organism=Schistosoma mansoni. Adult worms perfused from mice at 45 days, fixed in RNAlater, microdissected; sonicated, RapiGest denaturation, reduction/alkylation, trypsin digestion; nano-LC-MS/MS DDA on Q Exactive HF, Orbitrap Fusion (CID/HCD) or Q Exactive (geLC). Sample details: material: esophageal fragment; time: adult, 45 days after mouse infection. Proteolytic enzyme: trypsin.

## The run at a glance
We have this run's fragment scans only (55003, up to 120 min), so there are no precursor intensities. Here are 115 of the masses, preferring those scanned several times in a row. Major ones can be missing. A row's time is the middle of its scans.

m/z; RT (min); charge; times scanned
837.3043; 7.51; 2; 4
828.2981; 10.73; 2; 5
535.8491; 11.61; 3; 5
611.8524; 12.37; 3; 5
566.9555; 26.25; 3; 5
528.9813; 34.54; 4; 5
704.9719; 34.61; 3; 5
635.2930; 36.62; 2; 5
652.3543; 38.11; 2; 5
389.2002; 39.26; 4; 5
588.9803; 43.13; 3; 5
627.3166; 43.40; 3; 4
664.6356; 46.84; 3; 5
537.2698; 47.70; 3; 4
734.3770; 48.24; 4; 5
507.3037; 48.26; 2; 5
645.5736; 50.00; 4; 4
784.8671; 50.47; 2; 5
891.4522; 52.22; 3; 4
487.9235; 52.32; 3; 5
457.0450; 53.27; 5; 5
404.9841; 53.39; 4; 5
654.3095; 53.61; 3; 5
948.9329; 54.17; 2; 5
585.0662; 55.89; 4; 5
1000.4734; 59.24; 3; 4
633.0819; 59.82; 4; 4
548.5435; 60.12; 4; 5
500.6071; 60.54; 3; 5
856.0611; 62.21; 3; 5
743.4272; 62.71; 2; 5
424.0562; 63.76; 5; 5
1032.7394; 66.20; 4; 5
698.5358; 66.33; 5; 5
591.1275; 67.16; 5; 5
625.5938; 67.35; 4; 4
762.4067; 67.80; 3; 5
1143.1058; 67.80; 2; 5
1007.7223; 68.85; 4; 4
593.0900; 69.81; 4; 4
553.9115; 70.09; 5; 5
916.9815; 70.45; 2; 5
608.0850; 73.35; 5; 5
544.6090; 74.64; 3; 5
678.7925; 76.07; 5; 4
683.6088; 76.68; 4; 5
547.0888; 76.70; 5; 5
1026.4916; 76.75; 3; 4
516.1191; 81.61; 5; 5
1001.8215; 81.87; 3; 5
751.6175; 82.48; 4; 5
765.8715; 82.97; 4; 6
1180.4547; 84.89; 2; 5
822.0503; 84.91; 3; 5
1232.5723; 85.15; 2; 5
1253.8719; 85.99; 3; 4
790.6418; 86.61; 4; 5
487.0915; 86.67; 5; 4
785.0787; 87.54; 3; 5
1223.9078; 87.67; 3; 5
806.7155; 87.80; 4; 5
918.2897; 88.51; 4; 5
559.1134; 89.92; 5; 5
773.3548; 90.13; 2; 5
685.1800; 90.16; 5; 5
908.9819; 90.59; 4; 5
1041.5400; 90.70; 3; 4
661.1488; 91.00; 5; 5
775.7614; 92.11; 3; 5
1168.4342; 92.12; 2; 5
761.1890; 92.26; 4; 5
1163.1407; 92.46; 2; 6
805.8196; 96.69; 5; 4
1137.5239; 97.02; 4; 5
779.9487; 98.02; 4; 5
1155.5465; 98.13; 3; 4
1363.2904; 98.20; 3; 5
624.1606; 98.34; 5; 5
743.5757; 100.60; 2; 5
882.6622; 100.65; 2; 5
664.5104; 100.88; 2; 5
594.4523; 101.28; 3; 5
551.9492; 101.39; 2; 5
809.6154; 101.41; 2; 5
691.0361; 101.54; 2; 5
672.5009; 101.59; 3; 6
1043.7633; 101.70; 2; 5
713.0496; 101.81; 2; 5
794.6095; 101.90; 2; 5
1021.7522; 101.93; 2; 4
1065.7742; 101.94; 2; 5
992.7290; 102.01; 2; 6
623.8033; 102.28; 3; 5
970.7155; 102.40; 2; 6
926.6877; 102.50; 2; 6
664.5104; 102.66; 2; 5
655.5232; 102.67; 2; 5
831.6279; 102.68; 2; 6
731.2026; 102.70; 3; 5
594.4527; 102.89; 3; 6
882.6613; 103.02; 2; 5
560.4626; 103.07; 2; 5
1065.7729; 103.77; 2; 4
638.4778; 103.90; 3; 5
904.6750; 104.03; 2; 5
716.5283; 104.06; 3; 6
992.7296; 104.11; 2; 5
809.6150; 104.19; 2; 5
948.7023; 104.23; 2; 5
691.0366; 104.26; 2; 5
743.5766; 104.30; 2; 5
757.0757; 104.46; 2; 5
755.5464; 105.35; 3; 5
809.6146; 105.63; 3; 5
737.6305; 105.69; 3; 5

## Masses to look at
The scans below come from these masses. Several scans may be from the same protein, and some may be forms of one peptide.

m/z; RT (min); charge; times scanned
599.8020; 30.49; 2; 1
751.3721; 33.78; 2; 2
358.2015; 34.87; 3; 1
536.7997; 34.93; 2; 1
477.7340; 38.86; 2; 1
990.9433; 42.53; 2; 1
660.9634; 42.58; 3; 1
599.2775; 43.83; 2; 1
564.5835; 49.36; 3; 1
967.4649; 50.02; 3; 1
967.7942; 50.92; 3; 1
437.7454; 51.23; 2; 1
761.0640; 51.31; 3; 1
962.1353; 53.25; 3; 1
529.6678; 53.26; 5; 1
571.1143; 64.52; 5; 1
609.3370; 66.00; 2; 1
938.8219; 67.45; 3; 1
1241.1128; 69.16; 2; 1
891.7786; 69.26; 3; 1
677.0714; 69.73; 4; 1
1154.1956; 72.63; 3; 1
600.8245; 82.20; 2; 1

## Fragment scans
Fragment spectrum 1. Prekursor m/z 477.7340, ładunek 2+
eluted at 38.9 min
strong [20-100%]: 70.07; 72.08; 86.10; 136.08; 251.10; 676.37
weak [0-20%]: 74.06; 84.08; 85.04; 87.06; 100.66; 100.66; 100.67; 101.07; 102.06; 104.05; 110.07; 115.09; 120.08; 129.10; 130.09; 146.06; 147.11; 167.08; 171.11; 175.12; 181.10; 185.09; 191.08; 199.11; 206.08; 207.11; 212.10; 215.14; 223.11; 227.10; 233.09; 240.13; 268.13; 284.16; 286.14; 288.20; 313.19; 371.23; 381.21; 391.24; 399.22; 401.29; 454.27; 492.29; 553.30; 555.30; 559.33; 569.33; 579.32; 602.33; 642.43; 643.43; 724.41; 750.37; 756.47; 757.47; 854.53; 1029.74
Interpretation: DYPSTLMK, probability 98%
Matched peaks: immonium P at 70.07; immonium T at 74.06; immonium K-NH3 at 84.08; immonium L/I at 86.10; immonium M at 104.05; y1-H2O at 129.10; y1-NH3 at 130.09; immonium Y at 136.08; y1 at 147.11; internal PS-H2O at 167.08; internal PS at 185.09; internal TL at 215.14; a2 at 251.10; internal PST-H2O at 268.13; internal PST at 286.14; y3 at 391.24; internal PSTL at 399.22; y4 at 492.29; y5 at 579.32; y6 at 676.37

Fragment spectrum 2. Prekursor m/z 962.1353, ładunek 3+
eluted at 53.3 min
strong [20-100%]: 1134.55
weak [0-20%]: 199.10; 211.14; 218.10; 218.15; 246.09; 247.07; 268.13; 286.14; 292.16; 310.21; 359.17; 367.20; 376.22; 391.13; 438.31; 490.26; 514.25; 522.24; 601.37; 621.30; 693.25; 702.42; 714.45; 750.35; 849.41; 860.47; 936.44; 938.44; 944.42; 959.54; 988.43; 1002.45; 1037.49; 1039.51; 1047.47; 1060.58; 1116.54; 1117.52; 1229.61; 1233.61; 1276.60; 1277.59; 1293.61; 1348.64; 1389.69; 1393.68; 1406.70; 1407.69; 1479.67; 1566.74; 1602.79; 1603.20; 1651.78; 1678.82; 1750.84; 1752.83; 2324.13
Interpretation: NMIYKPIVTSNGSMDVPTSVEMNSAAK, probability 99%
Matched peaks: internal PI at 211.14; a2 at 218.10; y2 at 218.15; b2 at 246.09; internal MD at 247.07; internal PTS-H2O at 268.13; internal PTS at 286.14; internal YK at 292.16; internal PIV at 310.21; b3 at 359.17; y4 at 376.22; internal GSMD at 391.13; internal KPIV at 438.31; y5 at 490.26; internal PTSVE at 514.25; b4 at 522.24; y6 at 621.30; y7 at 750.35; y8 at 849.41; b7 at 860.47; y9 at 936.44; b8 at 959.54; y10 at 1037.49; b9 at 1060.58; y11-H2O at 1116.54; y11-NH3 at 1117.52; y11 at 1134.55; y12 at 1233.61; y13 at 1348.64; y14 at 1479.67; b15 at 1651.78; b16 at 1750.84

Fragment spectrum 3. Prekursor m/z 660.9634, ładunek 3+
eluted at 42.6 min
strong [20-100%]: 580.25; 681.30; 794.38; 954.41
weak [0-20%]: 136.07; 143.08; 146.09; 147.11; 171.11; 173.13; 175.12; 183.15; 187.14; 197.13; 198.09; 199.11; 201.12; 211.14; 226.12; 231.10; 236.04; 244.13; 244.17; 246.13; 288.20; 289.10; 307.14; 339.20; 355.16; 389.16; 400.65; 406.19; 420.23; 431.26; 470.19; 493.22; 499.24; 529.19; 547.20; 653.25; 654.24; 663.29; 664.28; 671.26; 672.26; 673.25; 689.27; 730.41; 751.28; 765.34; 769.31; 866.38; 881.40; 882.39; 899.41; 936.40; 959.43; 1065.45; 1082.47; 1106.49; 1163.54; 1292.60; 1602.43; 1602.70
Interpretation: AATEDNSPIQC[+57.0215]ITSSC[+57.0215]AR, probability 99%
Matched peaks: b2 at 143.08; y1 at 175.12; internal PI-CO at 183.15; internal PI at 211.14; b3-H2O at 226.12; internal TE at 231.10; b3 at 244.13; internal QC[+57.0215] at 289.10; internal PIQ at 339.20; b4-H2O at 355.16; y3-NH3 at 389.16; y3 at 406.19; b5-H2O at 470.19; y4 at 493.22; internal PIQC[+57.0215] at 499.24; y5 at 580.25; y6-H2O at 663.29; y6-NH3 at 664.28; b7-H2O at 671.26; y6 at 681.30; b7 at 689.27; b8-NH3 at 769.31; y7 at 794.38; b9-H2O at 881.40; b9-NH3 at 882.39; b9 at 899.41; y8-H2O at 936.40; y8 at 954.41; y9-NH3 at 1065.45; y9 at 1082.47; y11 at 1292.60

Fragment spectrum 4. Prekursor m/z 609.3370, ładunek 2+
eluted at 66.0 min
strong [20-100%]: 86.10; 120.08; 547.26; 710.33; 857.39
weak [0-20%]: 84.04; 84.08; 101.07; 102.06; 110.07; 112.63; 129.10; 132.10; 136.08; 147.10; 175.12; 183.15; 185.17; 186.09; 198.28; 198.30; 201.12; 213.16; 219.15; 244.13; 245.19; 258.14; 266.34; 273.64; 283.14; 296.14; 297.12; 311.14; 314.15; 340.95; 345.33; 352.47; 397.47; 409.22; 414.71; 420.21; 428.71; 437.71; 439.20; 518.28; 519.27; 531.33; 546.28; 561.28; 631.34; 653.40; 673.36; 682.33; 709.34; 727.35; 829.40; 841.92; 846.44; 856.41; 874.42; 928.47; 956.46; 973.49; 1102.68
Interpretation: QGQIHYFVLL, probability 99%
Matched peaks: immonium Q-NH3 at 84.04; immonium L/I at 86.10; a1 at 101.07; immonium H at 110.07; immonium F at 120.08; y1 at 132.10; immonium Y at 136.08; internal VL-CO at 185.17; b2 at 186.09; internal VL at 213.16; y2 at 245.19; b5-H2O^2 at 273.64; internal YF-CO at 283.14; b3-H2O at 296.14; b3-NH3 at 297.12; internal YF at 311.14; b3 at 314.15; b4-H2O at 409.22; b7-H2O^2 at 428.71; b7^2 at 437.71; b5-H2O at 546.28; b5-NH3 at 547.26; internal IHYF at 561.28; b6-H2O at 709.34; b6-NH3 at 710.33; b6 at 727.35; b7-H2O at 856.41; b7-NH3 at 857.39; b7 at 874.42; b8-NH3 at 956.46; b8 at 973.49

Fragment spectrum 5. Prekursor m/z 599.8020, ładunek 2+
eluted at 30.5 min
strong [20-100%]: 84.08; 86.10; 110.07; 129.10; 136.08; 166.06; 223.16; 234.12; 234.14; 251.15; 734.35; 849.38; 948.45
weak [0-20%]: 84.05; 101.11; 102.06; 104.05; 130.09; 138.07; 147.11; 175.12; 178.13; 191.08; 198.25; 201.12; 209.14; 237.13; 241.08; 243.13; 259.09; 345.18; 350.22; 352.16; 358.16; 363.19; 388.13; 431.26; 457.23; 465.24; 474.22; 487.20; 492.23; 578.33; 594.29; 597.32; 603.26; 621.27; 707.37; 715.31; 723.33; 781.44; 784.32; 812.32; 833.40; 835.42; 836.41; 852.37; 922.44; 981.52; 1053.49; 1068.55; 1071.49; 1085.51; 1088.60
Interpretation: LHVDIEEESK, probability 99%
Matched peaks: immonium E-H2O at 84.05; immonium K-NH3 at 84.08; immonium L/I at 86.10; immonium K at 101.11; immonium E at 102.06; immonium H at 110.07; y1-H2O at 129.10; y1-NH3 at 130.09; y1 at 147.11; internal HV-CO at 209.14; a2 at 223.16; y2 at 234.14; internal HV at 237.13; internal EE-H2O at 241.08; internal IE at 243.13; b2 at 251.15; internal EE at 259.09; y3-H2O at 345.18; b3 at 350.22; internal HVD at 352.16; internal DIE at 358.16; y3 at 363.19; internal EEE at 388.13; internal VDIE at 457.23; b4 at 465.24; y4-H2O at 474.22; internal DIEE at 487.20; y4 at 492.23; b5 at 578.33; y5-H2O at 603.26; y5 at 621.27; b6 at 707.37; y6 at 734.35; b7 at 836.41; y7 at 849.38; y8 at 948.45; y9 at 1085.51

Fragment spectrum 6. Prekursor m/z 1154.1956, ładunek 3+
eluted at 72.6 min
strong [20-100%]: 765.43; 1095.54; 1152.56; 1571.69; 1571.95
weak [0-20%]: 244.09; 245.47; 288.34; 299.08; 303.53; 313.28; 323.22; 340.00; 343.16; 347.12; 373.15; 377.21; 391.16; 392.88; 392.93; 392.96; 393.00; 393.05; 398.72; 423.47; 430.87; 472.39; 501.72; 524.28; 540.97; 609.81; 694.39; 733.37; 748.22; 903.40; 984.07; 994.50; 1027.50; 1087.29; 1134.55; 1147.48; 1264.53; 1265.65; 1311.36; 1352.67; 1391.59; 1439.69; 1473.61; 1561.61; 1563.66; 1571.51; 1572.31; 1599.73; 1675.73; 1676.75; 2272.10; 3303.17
Interpretation: ENFLFDHC[+57.0215]TVQNGLWC[+57.0215]SSIGTNDAGIFTTR, probability 99%
Matched peaks: b2 at 244.09; internal WC[+57.0215] at 347.12; b3-H2O at 373.15; y3 at 377.21; b3 at 391.16; y4 at 524.28; y6 at 694.39; y7 at 765.43; b7 at 903.40; y9 at 994.50; y10 at 1095.54; y11-H2O at 1134.55; y11 at 1152.56; y12 at 1265.65; y13 at 1352.67; b11 at 1391.59; y14 at 1439.69; y15 at 1599.73; b14 at 1675.73

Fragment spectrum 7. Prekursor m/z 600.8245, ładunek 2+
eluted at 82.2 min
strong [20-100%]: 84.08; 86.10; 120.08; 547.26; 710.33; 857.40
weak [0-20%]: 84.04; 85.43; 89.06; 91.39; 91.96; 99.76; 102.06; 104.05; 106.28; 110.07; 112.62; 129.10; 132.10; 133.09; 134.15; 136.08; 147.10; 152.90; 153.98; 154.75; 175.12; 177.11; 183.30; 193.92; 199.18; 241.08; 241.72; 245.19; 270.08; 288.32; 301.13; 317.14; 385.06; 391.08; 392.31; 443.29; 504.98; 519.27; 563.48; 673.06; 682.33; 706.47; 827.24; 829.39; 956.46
Against scan 4, this peptide measures about 17.03 Da lighter. The peaks in common include that scan's y1 and y2. Shifted by that mass: scan 4's b6 to 710.33, b7 to 857.40, b8 to 956.46.
Interpretation: [-17.0265]-QGQIHYFVLL, probability 99%
Matched peaks: a1 at 84.04; immonium L/I at 86.10; immonium H at 110.07; immonium F at 120.08; y1 at 132.10; immonium Y at 136.08; y2 at 245.19; internal HY at 301.13; a5 at 519.27; b5 at 547.26; a6 at 682.33; b6 at 710.33; b7 at 857.40; b8 at 956.46

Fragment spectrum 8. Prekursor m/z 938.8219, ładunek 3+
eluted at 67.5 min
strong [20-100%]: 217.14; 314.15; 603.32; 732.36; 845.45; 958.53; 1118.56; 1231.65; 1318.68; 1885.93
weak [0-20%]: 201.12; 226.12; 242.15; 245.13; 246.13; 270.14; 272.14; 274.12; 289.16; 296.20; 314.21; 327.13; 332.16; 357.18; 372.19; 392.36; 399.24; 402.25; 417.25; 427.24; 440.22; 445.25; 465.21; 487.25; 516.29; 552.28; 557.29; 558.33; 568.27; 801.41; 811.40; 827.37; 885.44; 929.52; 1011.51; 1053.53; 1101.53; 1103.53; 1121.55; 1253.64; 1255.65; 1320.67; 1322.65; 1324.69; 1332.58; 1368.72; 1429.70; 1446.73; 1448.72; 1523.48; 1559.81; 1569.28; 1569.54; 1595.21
Interpretation: MLSIIQDKPNDLQSIC[+57.0215]ILESNINR, probability 99%
Matched peaks: internal LS at 201.12; a2 at 217.14; internal IQ at 242.15; b2 at 245.13; internal IC[+57.0215]-CO at 246.13; y2-NH3 at 272.14; internal IC[+57.0215] at 274.12; y2 at 289.16; internal LSI-H2O at 296.20; b3-H2O at 314.15; internal LSI at 314.21; internal PND at 327.13; b3 at 332.16; internal IQD at 357.18; internal QDK at 372.19; y3 at 402.25; a4 at 417.25; b4-H2O at 427.24; internal PNDL at 440.22; b4 at 445.25; y4 at 516.29; b5 at 558.33; internal PNDLQ at 568.27; y5 at 603.32; y6 at 732.36; b7 at 801.41; y7 at 845.45; b8 at 929.52; y8 at 958.53; y9-NH3 at 1101.53; y9 at 1118.56; y10 at 1231.65; b11 at 1255.65; y11 at 1318.68; b23^2 at 1320.67; b12 at 1368.72; y12-NH3 at 1429.70; y12 at 1446.73; y13 at 1559.81; y16 at 1885.93

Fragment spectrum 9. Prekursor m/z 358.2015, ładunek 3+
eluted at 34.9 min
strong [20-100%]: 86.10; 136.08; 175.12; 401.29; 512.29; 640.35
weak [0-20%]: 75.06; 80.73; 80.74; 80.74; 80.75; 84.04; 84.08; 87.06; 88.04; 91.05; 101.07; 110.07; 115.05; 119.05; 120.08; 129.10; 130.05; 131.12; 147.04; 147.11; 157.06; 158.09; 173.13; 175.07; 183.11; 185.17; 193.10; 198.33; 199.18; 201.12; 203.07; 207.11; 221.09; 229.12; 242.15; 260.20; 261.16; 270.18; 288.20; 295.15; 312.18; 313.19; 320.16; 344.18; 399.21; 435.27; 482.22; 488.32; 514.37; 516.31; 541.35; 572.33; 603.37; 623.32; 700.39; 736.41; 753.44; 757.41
Interpretation: YGVLQLSHR, probability 99%
Matched peaks: immonium Q-NH3 at 84.04; immonium L/I at 86.10; immonium Q at 101.07; immonium H at 110.07; immonium Y at 136.08; y1-NH3 at 158.09; internal LS-CO at 173.13; y1 at 175.12; internal LS-H2O at 183.11; a2 at 193.10; internal LS at 201.12; b2 at 221.09; internal LQ at 242.15; internal GVL at 270.18; y2-NH3 at 295.15; y2 at 312.18; b3 at 320.16; y3 at 399.21; y4 at 512.29; y5-NH3 at 623.32; y5 at 640.35; y6-NH3 at 736.41; y6 at 753.44

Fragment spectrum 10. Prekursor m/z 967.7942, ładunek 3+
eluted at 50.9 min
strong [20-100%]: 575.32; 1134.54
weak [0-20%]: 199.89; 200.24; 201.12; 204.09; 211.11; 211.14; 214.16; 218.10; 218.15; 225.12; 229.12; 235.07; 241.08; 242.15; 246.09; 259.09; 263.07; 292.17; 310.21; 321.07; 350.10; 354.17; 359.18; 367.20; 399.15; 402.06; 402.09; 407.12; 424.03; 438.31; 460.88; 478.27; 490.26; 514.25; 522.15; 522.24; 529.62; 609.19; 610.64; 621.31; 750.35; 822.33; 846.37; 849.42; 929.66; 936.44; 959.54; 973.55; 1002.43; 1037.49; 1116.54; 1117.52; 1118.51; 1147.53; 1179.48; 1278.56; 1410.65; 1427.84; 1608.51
Against scan 2, the neutral mass is about 16.98 Da heavier. Shared peaks include scan 2's y2, y5, y6, y7, y8, y9, y10 and y11.
Interpretation: NMIYKPIVTSN[+0.9840]GSM[+15.9949]DVPTSVEMNSAAK, probability 90%
Matched peaks: y2-NH3 at 201.12; internal VE-H2O at 211.11; internal PI at 211.14; a2 at 218.10; y2 at 218.15; internal VE at 229.12; internal SM[+15.9949] at 235.07; b2 at 246.09; internal M[+15.9949]D at 263.07; internal YK at 292.17; internal PIV at 310.21; internal SM[+15.9949]D at 350.10; b3 at 359.18; internal N[+0.9840]GSM[+15.9949] at 407.12; internal KPIV at 438.31; y5 at 490.26; internal PTSVE at 514.25; b4 at 522.24; y6 at 621.31; y7 at 750.35; y8 at 849.42; y9 at 936.44; b8 at 959.54; y10 at 1037.49; y11-H2O at 1116.54; y11-NH3 at 1117.52; y11 at 1134.54

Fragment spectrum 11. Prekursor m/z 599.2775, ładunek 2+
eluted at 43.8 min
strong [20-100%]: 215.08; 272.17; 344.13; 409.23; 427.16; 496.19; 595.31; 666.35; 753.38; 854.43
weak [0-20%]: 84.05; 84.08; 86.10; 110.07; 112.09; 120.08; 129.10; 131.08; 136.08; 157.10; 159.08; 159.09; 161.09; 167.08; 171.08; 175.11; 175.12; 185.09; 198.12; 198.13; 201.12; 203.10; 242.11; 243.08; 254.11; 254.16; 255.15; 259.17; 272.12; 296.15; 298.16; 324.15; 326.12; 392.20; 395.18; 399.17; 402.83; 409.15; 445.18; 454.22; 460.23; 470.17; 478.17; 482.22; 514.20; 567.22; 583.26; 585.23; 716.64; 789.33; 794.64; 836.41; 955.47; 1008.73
Interpretation: C[+39.9949]VTTSAWHPR, probability 75%
Matched peaks: immonium H at 110.07; immonium R-NH3 at 112.09; internal SA-CO at 131.08; internal SA at 159.08; immonium W at 159.09; internal TT-CO at 175.11; y1 at 175.12; internal TT-H2O at 185.09; internal VT at 201.12; internal TT at 203.10; a2 at 215.08; b2 at 243.08; y2-H2O at 254.16; y2-NH3 at 255.15; y2 at 272.17; internal WH-CO at 296.15; internal WH at 324.15; b3-H2O at 326.12; b3 at 344.13; y3-NH3 at 392.20; internal AWH at 395.18; y3 at 409.23; b4-H2O at 427.16; b4 at 445.18; internal SAWH at 482.22; b5-H2O at 514.20; b6-H2O at 585.23; y4 at 595.31; y5 at 666.35; y6 at 753.38; b7 at 789.33; y7 at 854.43; y8 at 955.47

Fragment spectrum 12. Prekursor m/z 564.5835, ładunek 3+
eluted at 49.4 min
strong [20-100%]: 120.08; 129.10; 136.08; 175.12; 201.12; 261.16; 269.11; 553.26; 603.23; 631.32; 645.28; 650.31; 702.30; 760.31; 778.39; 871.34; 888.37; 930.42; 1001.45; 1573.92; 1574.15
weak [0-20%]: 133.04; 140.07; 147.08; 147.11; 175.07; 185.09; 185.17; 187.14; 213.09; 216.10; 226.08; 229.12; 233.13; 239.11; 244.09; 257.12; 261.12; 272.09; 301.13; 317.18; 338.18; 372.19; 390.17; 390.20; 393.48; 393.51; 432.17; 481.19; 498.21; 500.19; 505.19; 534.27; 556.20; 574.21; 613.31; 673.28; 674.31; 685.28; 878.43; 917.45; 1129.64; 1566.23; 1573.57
Interpretation: SSDSSQVIQDFC[+57.0215]YR, probability 99%
Matched peaks: immonium F at 120.08; immonium C(cam) at 133.04; immonium Y at 136.08; a2 at 147.08; b2 at 175.07; y1 at 175.12; b3-H2O at 272.09; y2 at 338.18; y3-NH3 at 481.19; y3 at 498.21; b6-H2O at 574.21; y4 at 645.28; b7-H2O at 673.28; y5 at 760.31; y6-NH3 at 871.34; y6 at 888.37; y7 at 1001.45
Another precursor seems to contribute: MHYNGVLDLPYENK, 3+, precursor 564.94. Ions: y1 at 147.11; y2 at 261.16; b2 at 269.11; y3 at 390.20; b3 at 432.17; y4 at 553.26; b5 at 603.23; y5 at 650.31; b6 at 702.30; y7 at 878.43; b8 at 930.42

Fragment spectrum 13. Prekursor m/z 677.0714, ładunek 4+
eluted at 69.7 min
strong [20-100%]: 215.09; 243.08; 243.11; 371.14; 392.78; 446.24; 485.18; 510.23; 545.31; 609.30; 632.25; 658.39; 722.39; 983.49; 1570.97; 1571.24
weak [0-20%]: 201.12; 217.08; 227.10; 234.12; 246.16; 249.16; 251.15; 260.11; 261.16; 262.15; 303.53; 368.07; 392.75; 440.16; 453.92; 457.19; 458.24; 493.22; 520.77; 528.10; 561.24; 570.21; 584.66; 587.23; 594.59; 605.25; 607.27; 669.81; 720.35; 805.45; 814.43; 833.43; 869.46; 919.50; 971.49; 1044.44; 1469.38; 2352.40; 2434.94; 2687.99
Interpretation: TVQAEGDHFLYLAEC[+57.0215]HLINC[+57.0215]WK picked at isotope +1, probability 60%
Matched peaks: b2 at 201.12; y3 at 493.22; y4 at 607.27; y5 at 720.35; y6 at 833.43

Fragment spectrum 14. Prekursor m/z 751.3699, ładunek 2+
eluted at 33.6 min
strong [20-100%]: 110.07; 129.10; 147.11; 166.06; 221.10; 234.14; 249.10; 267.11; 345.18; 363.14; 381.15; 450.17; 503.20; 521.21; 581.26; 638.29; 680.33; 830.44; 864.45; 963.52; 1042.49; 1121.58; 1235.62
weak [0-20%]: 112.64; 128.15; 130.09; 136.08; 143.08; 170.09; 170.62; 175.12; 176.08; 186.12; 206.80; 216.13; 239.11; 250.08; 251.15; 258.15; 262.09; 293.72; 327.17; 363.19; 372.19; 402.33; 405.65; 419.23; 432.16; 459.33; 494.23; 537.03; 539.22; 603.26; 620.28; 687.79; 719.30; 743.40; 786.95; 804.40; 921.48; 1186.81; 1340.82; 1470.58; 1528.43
Interpretation: EHNSAVIAVSMESK, probability 99%
Matched peaks: immonium H at 110.07; y1-H2O at 129.10; y1-NH3 at 130.09; y1 at 147.11; y2-H2O at 216.13; y2 at 234.14; a2 at 239.11; b2-H2O at 249.10; internal SAV at 258.15; b2 at 267.11; y3-H2O at 345.18; b3-H2O at 363.14; y3 at 363.19; internal NSAV at 372.19; b3 at 381.15; b4-H2O at 450.17; y4 at 494.23; b5-H2O at 521.21; b5 at 539.22; y5 at 581.26; b6-H2O at 620.28; b6 at 638.29; y6 at 680.33; b8-H2O at 804.40; y8 at 864.45; b9 at 921.48; y9 at 963.52; y11 at 1121.58; y12 at 1235.62

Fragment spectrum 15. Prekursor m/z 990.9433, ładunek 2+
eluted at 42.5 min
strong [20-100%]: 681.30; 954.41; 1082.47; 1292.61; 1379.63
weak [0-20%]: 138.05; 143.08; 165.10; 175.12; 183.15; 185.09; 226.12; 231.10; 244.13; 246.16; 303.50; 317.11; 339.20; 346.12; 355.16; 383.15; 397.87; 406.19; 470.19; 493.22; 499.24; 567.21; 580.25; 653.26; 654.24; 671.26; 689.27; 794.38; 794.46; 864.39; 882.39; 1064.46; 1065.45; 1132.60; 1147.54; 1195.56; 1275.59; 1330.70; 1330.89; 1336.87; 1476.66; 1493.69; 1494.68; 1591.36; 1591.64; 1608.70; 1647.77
The same neutral mass as scan 3, at another charge and at about the same time. Recurring here: scan 3's y3, y4, y5, y6, y7, y8, y9 and y11.
Interpretation: AATEDNSPIQC[+57.0215]ITSSC[+57.0215]AR, probability 99%
Matched peaks: b2 at 143.08; y1 at 175.12; internal SP at 185.09; b3-H2O at 226.12; internal TE at 231.10; b3 at 244.13; y2 at 246.16; internal DNS at 317.11; internal PIQ at 339.20; internal TED at 346.12; b4-H2O at 355.16; y3 at 406.19; b5-H2O at 470.19; y4 at 493.22; internal PIQC[+57.0215] at 499.24; y5 at 580.25; b7-H2O at 671.26; y6 at 681.30; b7 at 689.27; y7 at 794.38; b9-NH3 at 882.39; y8 at 954.41; y9-H2O at 1064.46; y9-NH3 at 1065.45; y9 at 1082.47; y10 at 1195.56; y11-NH3 at 1275.59; y11 at 1292.61; y12 at 1379.63; y13-NH3 at 1476.66; y13 at 1493.69; y14 at 1608.70

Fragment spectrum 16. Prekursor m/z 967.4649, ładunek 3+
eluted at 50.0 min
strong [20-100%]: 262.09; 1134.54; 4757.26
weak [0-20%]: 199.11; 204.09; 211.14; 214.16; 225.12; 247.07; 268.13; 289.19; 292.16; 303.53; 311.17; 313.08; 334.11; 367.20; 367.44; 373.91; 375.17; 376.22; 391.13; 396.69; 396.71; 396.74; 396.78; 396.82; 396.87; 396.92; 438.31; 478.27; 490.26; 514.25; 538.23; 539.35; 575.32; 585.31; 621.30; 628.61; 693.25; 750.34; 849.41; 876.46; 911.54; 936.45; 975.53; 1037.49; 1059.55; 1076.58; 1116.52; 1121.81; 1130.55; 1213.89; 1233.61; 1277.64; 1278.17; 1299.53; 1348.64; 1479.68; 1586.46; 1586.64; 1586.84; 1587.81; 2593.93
Relative to scan 10, the neutral mass is about 0.99 Da lighter. Recurring here: that scan's y5, y6, y7, y8, y9, y10 and y11.
Interpretation: NM[+15.9949]IYKPIVTSNGSMDVPTSVEMNSAAK, probability 99%
Matched peaks: internal PT at 199.11; internal PI at 211.14; internal MD at 247.07; b2 at 262.09; y3 at 289.19; internal YK at 292.16; b3-CH4SO at 311.17; internal SMD at 334.11; b3 at 375.17; y4 at 376.22; internal GSMD at 391.13; internal KPIV at 438.31; y5 at 490.26; internal PTSVE at 514.25; b4 at 538.23; y6 at 621.30; y7 at 750.34; y8 at 849.41; b7 at 876.46; b8-CH4SO at 911.54; y9 at 936.45; b8 at 975.53; y10 at 1037.49; b9-NH3 at 1059.55; b9 at 1076.58; y11 at 1134.54; y12 at 1233.61; y13 at 1348.64; y14 at 1479.68

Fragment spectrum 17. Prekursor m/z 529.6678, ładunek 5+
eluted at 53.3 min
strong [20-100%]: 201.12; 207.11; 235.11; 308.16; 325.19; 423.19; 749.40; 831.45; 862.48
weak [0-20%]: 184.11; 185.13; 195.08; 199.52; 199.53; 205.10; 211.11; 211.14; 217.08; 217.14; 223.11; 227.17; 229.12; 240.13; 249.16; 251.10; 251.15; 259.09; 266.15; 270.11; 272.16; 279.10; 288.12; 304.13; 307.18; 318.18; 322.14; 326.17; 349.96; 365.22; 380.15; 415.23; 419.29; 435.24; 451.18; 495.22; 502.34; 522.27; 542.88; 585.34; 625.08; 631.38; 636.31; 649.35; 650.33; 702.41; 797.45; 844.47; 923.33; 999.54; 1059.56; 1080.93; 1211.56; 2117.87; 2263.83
Interpretation: AYSLATDYLKDEQFHLLNSC[+57.0215]KK, probability 90%
Matched peaks: a2 at 207.11; b2 at 235.11; internal ATD-H2O at 270.11; internal SLA at 272.16; internal ATD at 288.12; b3-H2O at 304.13; b3 at 322.14; internal TDY at 380.15; y3 at 435.24; internal ATDY at 451.18; y4 at 522.27; y5 at 636.31; y6 at 749.40; y7-H2O at 844.47; y7 at 862.48; y8 at 999.54
Another precursor seems to contribute: DLEAETLLR, 2+, precursor 530.29. Ions: b2 at 229.12; y4 at 502.34; y5 at 631.38; y6 at 702.41; y7 at 831.45

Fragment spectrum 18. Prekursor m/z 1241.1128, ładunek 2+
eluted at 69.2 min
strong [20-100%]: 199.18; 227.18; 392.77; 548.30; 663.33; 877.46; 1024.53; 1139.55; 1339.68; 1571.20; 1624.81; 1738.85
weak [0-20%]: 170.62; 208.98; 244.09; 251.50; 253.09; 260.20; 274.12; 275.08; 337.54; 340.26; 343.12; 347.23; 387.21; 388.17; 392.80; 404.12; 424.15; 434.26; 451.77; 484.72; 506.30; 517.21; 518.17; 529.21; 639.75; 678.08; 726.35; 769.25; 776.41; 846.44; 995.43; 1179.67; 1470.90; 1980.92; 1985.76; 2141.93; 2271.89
Interpretation: ILIC[+57.0215]NENGDLVTDFTLDNSSIK, probability 99%
Matched peaks: a2 at 199.18; b2 at 227.18; internal NE at 244.09; y2 at 260.20; internal IC[+57.0215] at 274.12; internal C[+57.0215]N at 275.08; b3 at 340.26; y3 at 347.23; internal LIC[+57.0215] at 387.21; internal IC[+57.0215]N at 388.17; internal C[+57.0215]NE at 404.12; y4 at 434.26; internal IC[+57.0215]NE at 517.21; internal C[+57.0215]NEN at 518.17; y5 at 548.30; y6 at 663.33; b6-NH3 at 726.35; y7 at 776.41; y8 at 877.46; y9 at 1024.53; y10 at 1139.55; y12 at 1339.68; y15 at 1624.81; y16 at 1738.85

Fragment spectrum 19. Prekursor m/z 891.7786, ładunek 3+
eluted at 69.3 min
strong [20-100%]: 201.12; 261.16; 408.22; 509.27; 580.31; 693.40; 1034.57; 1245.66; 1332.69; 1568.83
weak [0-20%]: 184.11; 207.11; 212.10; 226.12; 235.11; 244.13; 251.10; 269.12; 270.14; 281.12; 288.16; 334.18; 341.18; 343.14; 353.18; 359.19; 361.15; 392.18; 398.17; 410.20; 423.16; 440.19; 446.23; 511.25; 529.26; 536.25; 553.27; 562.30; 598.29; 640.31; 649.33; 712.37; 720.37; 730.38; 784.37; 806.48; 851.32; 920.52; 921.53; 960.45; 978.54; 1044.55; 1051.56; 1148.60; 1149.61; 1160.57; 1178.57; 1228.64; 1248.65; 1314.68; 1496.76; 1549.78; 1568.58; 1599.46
Interpretation: SLSASTSLC[+57.0215]SLAYSPNGGNILATFNK, probability 99%
Matched peaks: internal PN-CO at 184.11; b2 at 201.12; internal AY-CO at 207.11; internal PN at 212.10; internal AY at 235.11; y2-NH3 at 244.13; internal YS at 251.10; y2 at 261.16; internal PNG at 269.12; b3-H2O at 270.14; b3 at 288.16; b4-H2O at 341.18; internal SLC[+57.0215]-H2O at 343.14; b4 at 359.19; internal SLC[+57.0215] at 361.15; y3 at 408.22; internal PNGGN at 440.19; b5 at 446.23; y4 at 509.27; b6-H2O at 529.26; internal PNGGNI at 553.27; y5-H2O at 562.30; y5 at 580.31; y6 at 693.40; y7 at 806.48; y8 at 920.52; y10 at 1034.57; y11 at 1148.60; b12-H2O at 1160.57; b12 at 1178.57; y12-NH3 at 1228.64; y12 at 1245.66; y13-H2O at 1314.68; y13 at 1332.69

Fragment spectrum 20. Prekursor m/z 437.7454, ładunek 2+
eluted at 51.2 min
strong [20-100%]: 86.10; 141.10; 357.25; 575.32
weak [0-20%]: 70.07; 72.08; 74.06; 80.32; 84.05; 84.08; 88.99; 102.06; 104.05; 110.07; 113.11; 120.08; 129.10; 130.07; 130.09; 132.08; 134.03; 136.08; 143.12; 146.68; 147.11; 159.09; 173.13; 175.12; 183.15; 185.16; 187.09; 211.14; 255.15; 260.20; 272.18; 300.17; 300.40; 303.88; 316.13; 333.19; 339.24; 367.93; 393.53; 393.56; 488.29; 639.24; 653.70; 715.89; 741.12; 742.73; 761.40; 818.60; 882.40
Interpretation: LWSMPLK, probability 99%
Matched peaks: immonium P at 70.07; immonium K-NH3 at 84.08; immonium L/I at 86.10; immonium M at 104.05; y1-H2O at 129.10; y1-NH3 at 130.09; y1 at 147.11; immonium W at 159.09; internal PL-CO at 183.15; internal PL at 211.14; y2 at 260.20; a2 at 272.18; b2 at 300.17; internal SMP at 316.13; y3-H2O at 339.24; y3 at 357.25; y4 at 488.29; y5 at 575.32; y6 at 761.40

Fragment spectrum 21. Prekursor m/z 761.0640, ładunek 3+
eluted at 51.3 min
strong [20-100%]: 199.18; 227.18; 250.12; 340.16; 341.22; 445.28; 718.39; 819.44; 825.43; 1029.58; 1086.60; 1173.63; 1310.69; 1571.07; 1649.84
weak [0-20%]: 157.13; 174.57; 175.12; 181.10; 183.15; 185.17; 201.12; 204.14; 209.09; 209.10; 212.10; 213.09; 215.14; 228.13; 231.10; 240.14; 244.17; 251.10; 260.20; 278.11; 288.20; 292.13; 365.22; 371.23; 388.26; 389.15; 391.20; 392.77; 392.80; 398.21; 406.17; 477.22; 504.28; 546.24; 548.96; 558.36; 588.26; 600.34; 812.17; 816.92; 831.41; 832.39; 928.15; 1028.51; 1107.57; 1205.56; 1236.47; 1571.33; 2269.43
Interpretation: LLNYQPNQHSGPITC[+57.0215]LGQLK, probability 99%
Matched peaks: a2 at 199.18; internal PN at 212.10; internal IT at 215.14; b2 at 227.18; internal LN at 228.13; internal NY-CO at 250.12; y2 at 260.20; internal NY at 278.11; internal YQ at 292.13; internal QPN at 340.16; b3 at 341.22; y3-NH3 at 371.23; y3 at 388.26; internal LNY at 391.20; internal NYQ at 406.17; y4 at 445.28; internal PNQH at 477.22; b4 at 504.28; y5 at 558.36; y6 at 718.39; y15-NH3^2 at 816.92; y7 at 819.44; y15^2 at 825.43; y9 at 1029.58; y10 at 1086.60; y11 at 1173.63; y12 at 1310.69; y15 at 1649.84

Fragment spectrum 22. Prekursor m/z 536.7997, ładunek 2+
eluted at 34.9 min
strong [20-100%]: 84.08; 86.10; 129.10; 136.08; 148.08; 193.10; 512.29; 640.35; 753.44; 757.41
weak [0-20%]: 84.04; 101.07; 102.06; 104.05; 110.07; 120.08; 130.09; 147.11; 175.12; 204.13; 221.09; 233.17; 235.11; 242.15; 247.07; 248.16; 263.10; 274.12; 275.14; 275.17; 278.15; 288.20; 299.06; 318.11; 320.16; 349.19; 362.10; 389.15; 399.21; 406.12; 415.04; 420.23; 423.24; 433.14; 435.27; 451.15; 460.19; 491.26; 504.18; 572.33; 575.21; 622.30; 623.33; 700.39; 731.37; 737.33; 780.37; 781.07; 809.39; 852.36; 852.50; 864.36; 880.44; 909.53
Same neutral mass as scan 9, in a different charge state and at about the same time. Recurring here: scan 9's b2, b3, y1, y3, y4, y5 and y6.
Interpretation: YGVLQLSHR, probability 99%
Matched peaks: immonium Q-NH3 at 84.04; immonium L/I at 86.10; immonium Q at 101.07; immonium H at 110.07; immonium Y at 136.08; y1 at 175.12; a2 at 193.10; b2 at 221.09; internal LQ at 242.15; b3 at 320.16; y3 at 399.21; y4 at 512.29; y5-NH3 at 623.33; y5 at 640.35; y6 at 753.44; y7 at 852.50; y8 at 909.53

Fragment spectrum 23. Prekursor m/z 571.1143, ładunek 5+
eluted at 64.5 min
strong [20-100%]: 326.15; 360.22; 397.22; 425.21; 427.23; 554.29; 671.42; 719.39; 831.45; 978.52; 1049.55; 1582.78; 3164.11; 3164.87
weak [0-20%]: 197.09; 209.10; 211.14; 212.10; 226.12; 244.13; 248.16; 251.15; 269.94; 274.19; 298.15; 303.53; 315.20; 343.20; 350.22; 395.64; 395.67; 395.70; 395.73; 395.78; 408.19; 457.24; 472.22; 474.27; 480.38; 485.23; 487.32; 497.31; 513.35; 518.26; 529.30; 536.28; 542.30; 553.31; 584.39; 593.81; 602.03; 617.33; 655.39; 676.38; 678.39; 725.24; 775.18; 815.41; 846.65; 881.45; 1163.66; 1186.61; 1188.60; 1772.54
Interpretation: NVSVADKSVQWKPLLHAFC[+57.0215]SALRPK, probability 90%
Matched peaks: b2-NH3 at 197.09; internal KSV at 315.20; y4 at 513.35; y5 at 584.39; y10^2 at 593.81; y6 at 671.42; y7 at 831.45; y8 at 978.52; y9 at 1049.55; y10 at 1186.61

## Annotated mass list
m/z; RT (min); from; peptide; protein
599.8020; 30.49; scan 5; LHVDIEEESK; TROVE domain-containing protein (A0A5K4F375)
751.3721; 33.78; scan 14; EHNSAVIAVSMESK; TROVE domain-containing protein (A0A5K4F375)
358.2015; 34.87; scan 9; YGVLQLSHR; TROVE domain-containing protein (A0A5K4F375)
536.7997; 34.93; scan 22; YGVLQLSHR; TROVE domain-containing protein (A0A5K4F375)
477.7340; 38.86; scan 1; DYPSTLMK; TROVE domain-containing protein (A0A5K4F375)
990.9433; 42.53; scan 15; AATEDNSPIQC[+57.0215]ITSSC[+57.0215]AR; TROVE domain-containing protein (A0A5K4F375)
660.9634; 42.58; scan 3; AATEDNSPIQC[+57.0215]ITSSC[+57.0215]AR; TROVE domain-containing protein (A0A5K4F375)
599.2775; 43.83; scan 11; C[+39.9949]VTTSAWHPR (uncertain); TROVE domain-containing protein (A0A5K4F375), if the peptide is right
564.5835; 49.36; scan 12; SSDSSQVIQDFC[+57.0215]YR; TROVE domain-containing protein (A0A5K4F375)
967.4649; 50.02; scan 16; NM[+15.9949]IYKPIVTSNGSMDVPTSVEMNSAAK; TROVE domain-containing protein (A0A5K4F375)
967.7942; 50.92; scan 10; NMIYKPIVTSN[+0.9840]GSM[+15.9949]DVPTSVEMNSAAK; TROVE domain-containing protein (A0A5K4F375)
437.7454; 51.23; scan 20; LWSMPLK; TROVE domain-containing protein (A0A5K4F375)
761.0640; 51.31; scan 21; LLNYQPNQHSGPITC[+57.0215]LGQLK; TROVE domain-containing protein (A0A5K4F375)
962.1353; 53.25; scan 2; NMIYKPIVTSNGSMDVPTSVEMNSAAK; TROVE domain-containing protein (A0A5K4F375)
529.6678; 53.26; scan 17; AYSLATDYLKDEQFHLLNSC[+57.0215]KK; TROVE domain-containing protein (A0A5K4F375)
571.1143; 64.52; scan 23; NVSVADKSVQWKPLLHAFC[+57.0215]SALRPK; TROVE domain-containing protein (A0A5K4F375)
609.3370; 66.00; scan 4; QGQIHYFVLL; TROVE domain-containing protein (A0A5K4F375)
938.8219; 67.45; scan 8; MLSIIQDKPNDLQSIC[+57.0215]ILESNINR; TROVE domain-containing protein (A0A5K4F375)
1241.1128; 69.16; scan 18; ILIC[+57.0215]NENGDLVTDFTLDNSSIK; TROVE domain-containing protein (A0A5K4F375)
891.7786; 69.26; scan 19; SLSASTSLC[+57.0215]SLAYSPNGGNILATFNK; TROVE domain-containing protein (A0A5K4F375)
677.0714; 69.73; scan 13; TVQAEGDHFLYLAEC[+57.0215]HLINC[+57.0215]WK picked at isotope +1 (uncertain); TROVE domain-containing protein (A0A5K4F375), if the peptide is right
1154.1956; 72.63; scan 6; ENFLFDHC[+57.0215]TVQNGLWC[+57.0215]SSIGTNDAGIFTTR; TROVE domain-containing protein (A0A5K4F375)
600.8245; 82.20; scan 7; [-17.0265]-QGQIHYFVLL; TROVE domain-containing protein (A0A5K4F375)

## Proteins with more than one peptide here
- Scans 1, 2, 3, 4, 5, 6, 7, 8, 9, 10, 12, 14, 15, 16, 17, 18, 19, 20, 21, 22 and 23: 16 peptides of TROVE domain-containing protein (A0A5K4F375). These scans cover residues 1635-1658, 1814-1821, 1928-1954, 2162-2187, 2323-2340, 2455-2468, 2583-2591, 2697-2728, 2755-2768, 2823-2829, 2832-2851, 2883-2907, 3037-3066, 3128-3149 and 3230-3239 of its 3239 residues. Scans 11 and 13 may belong here too.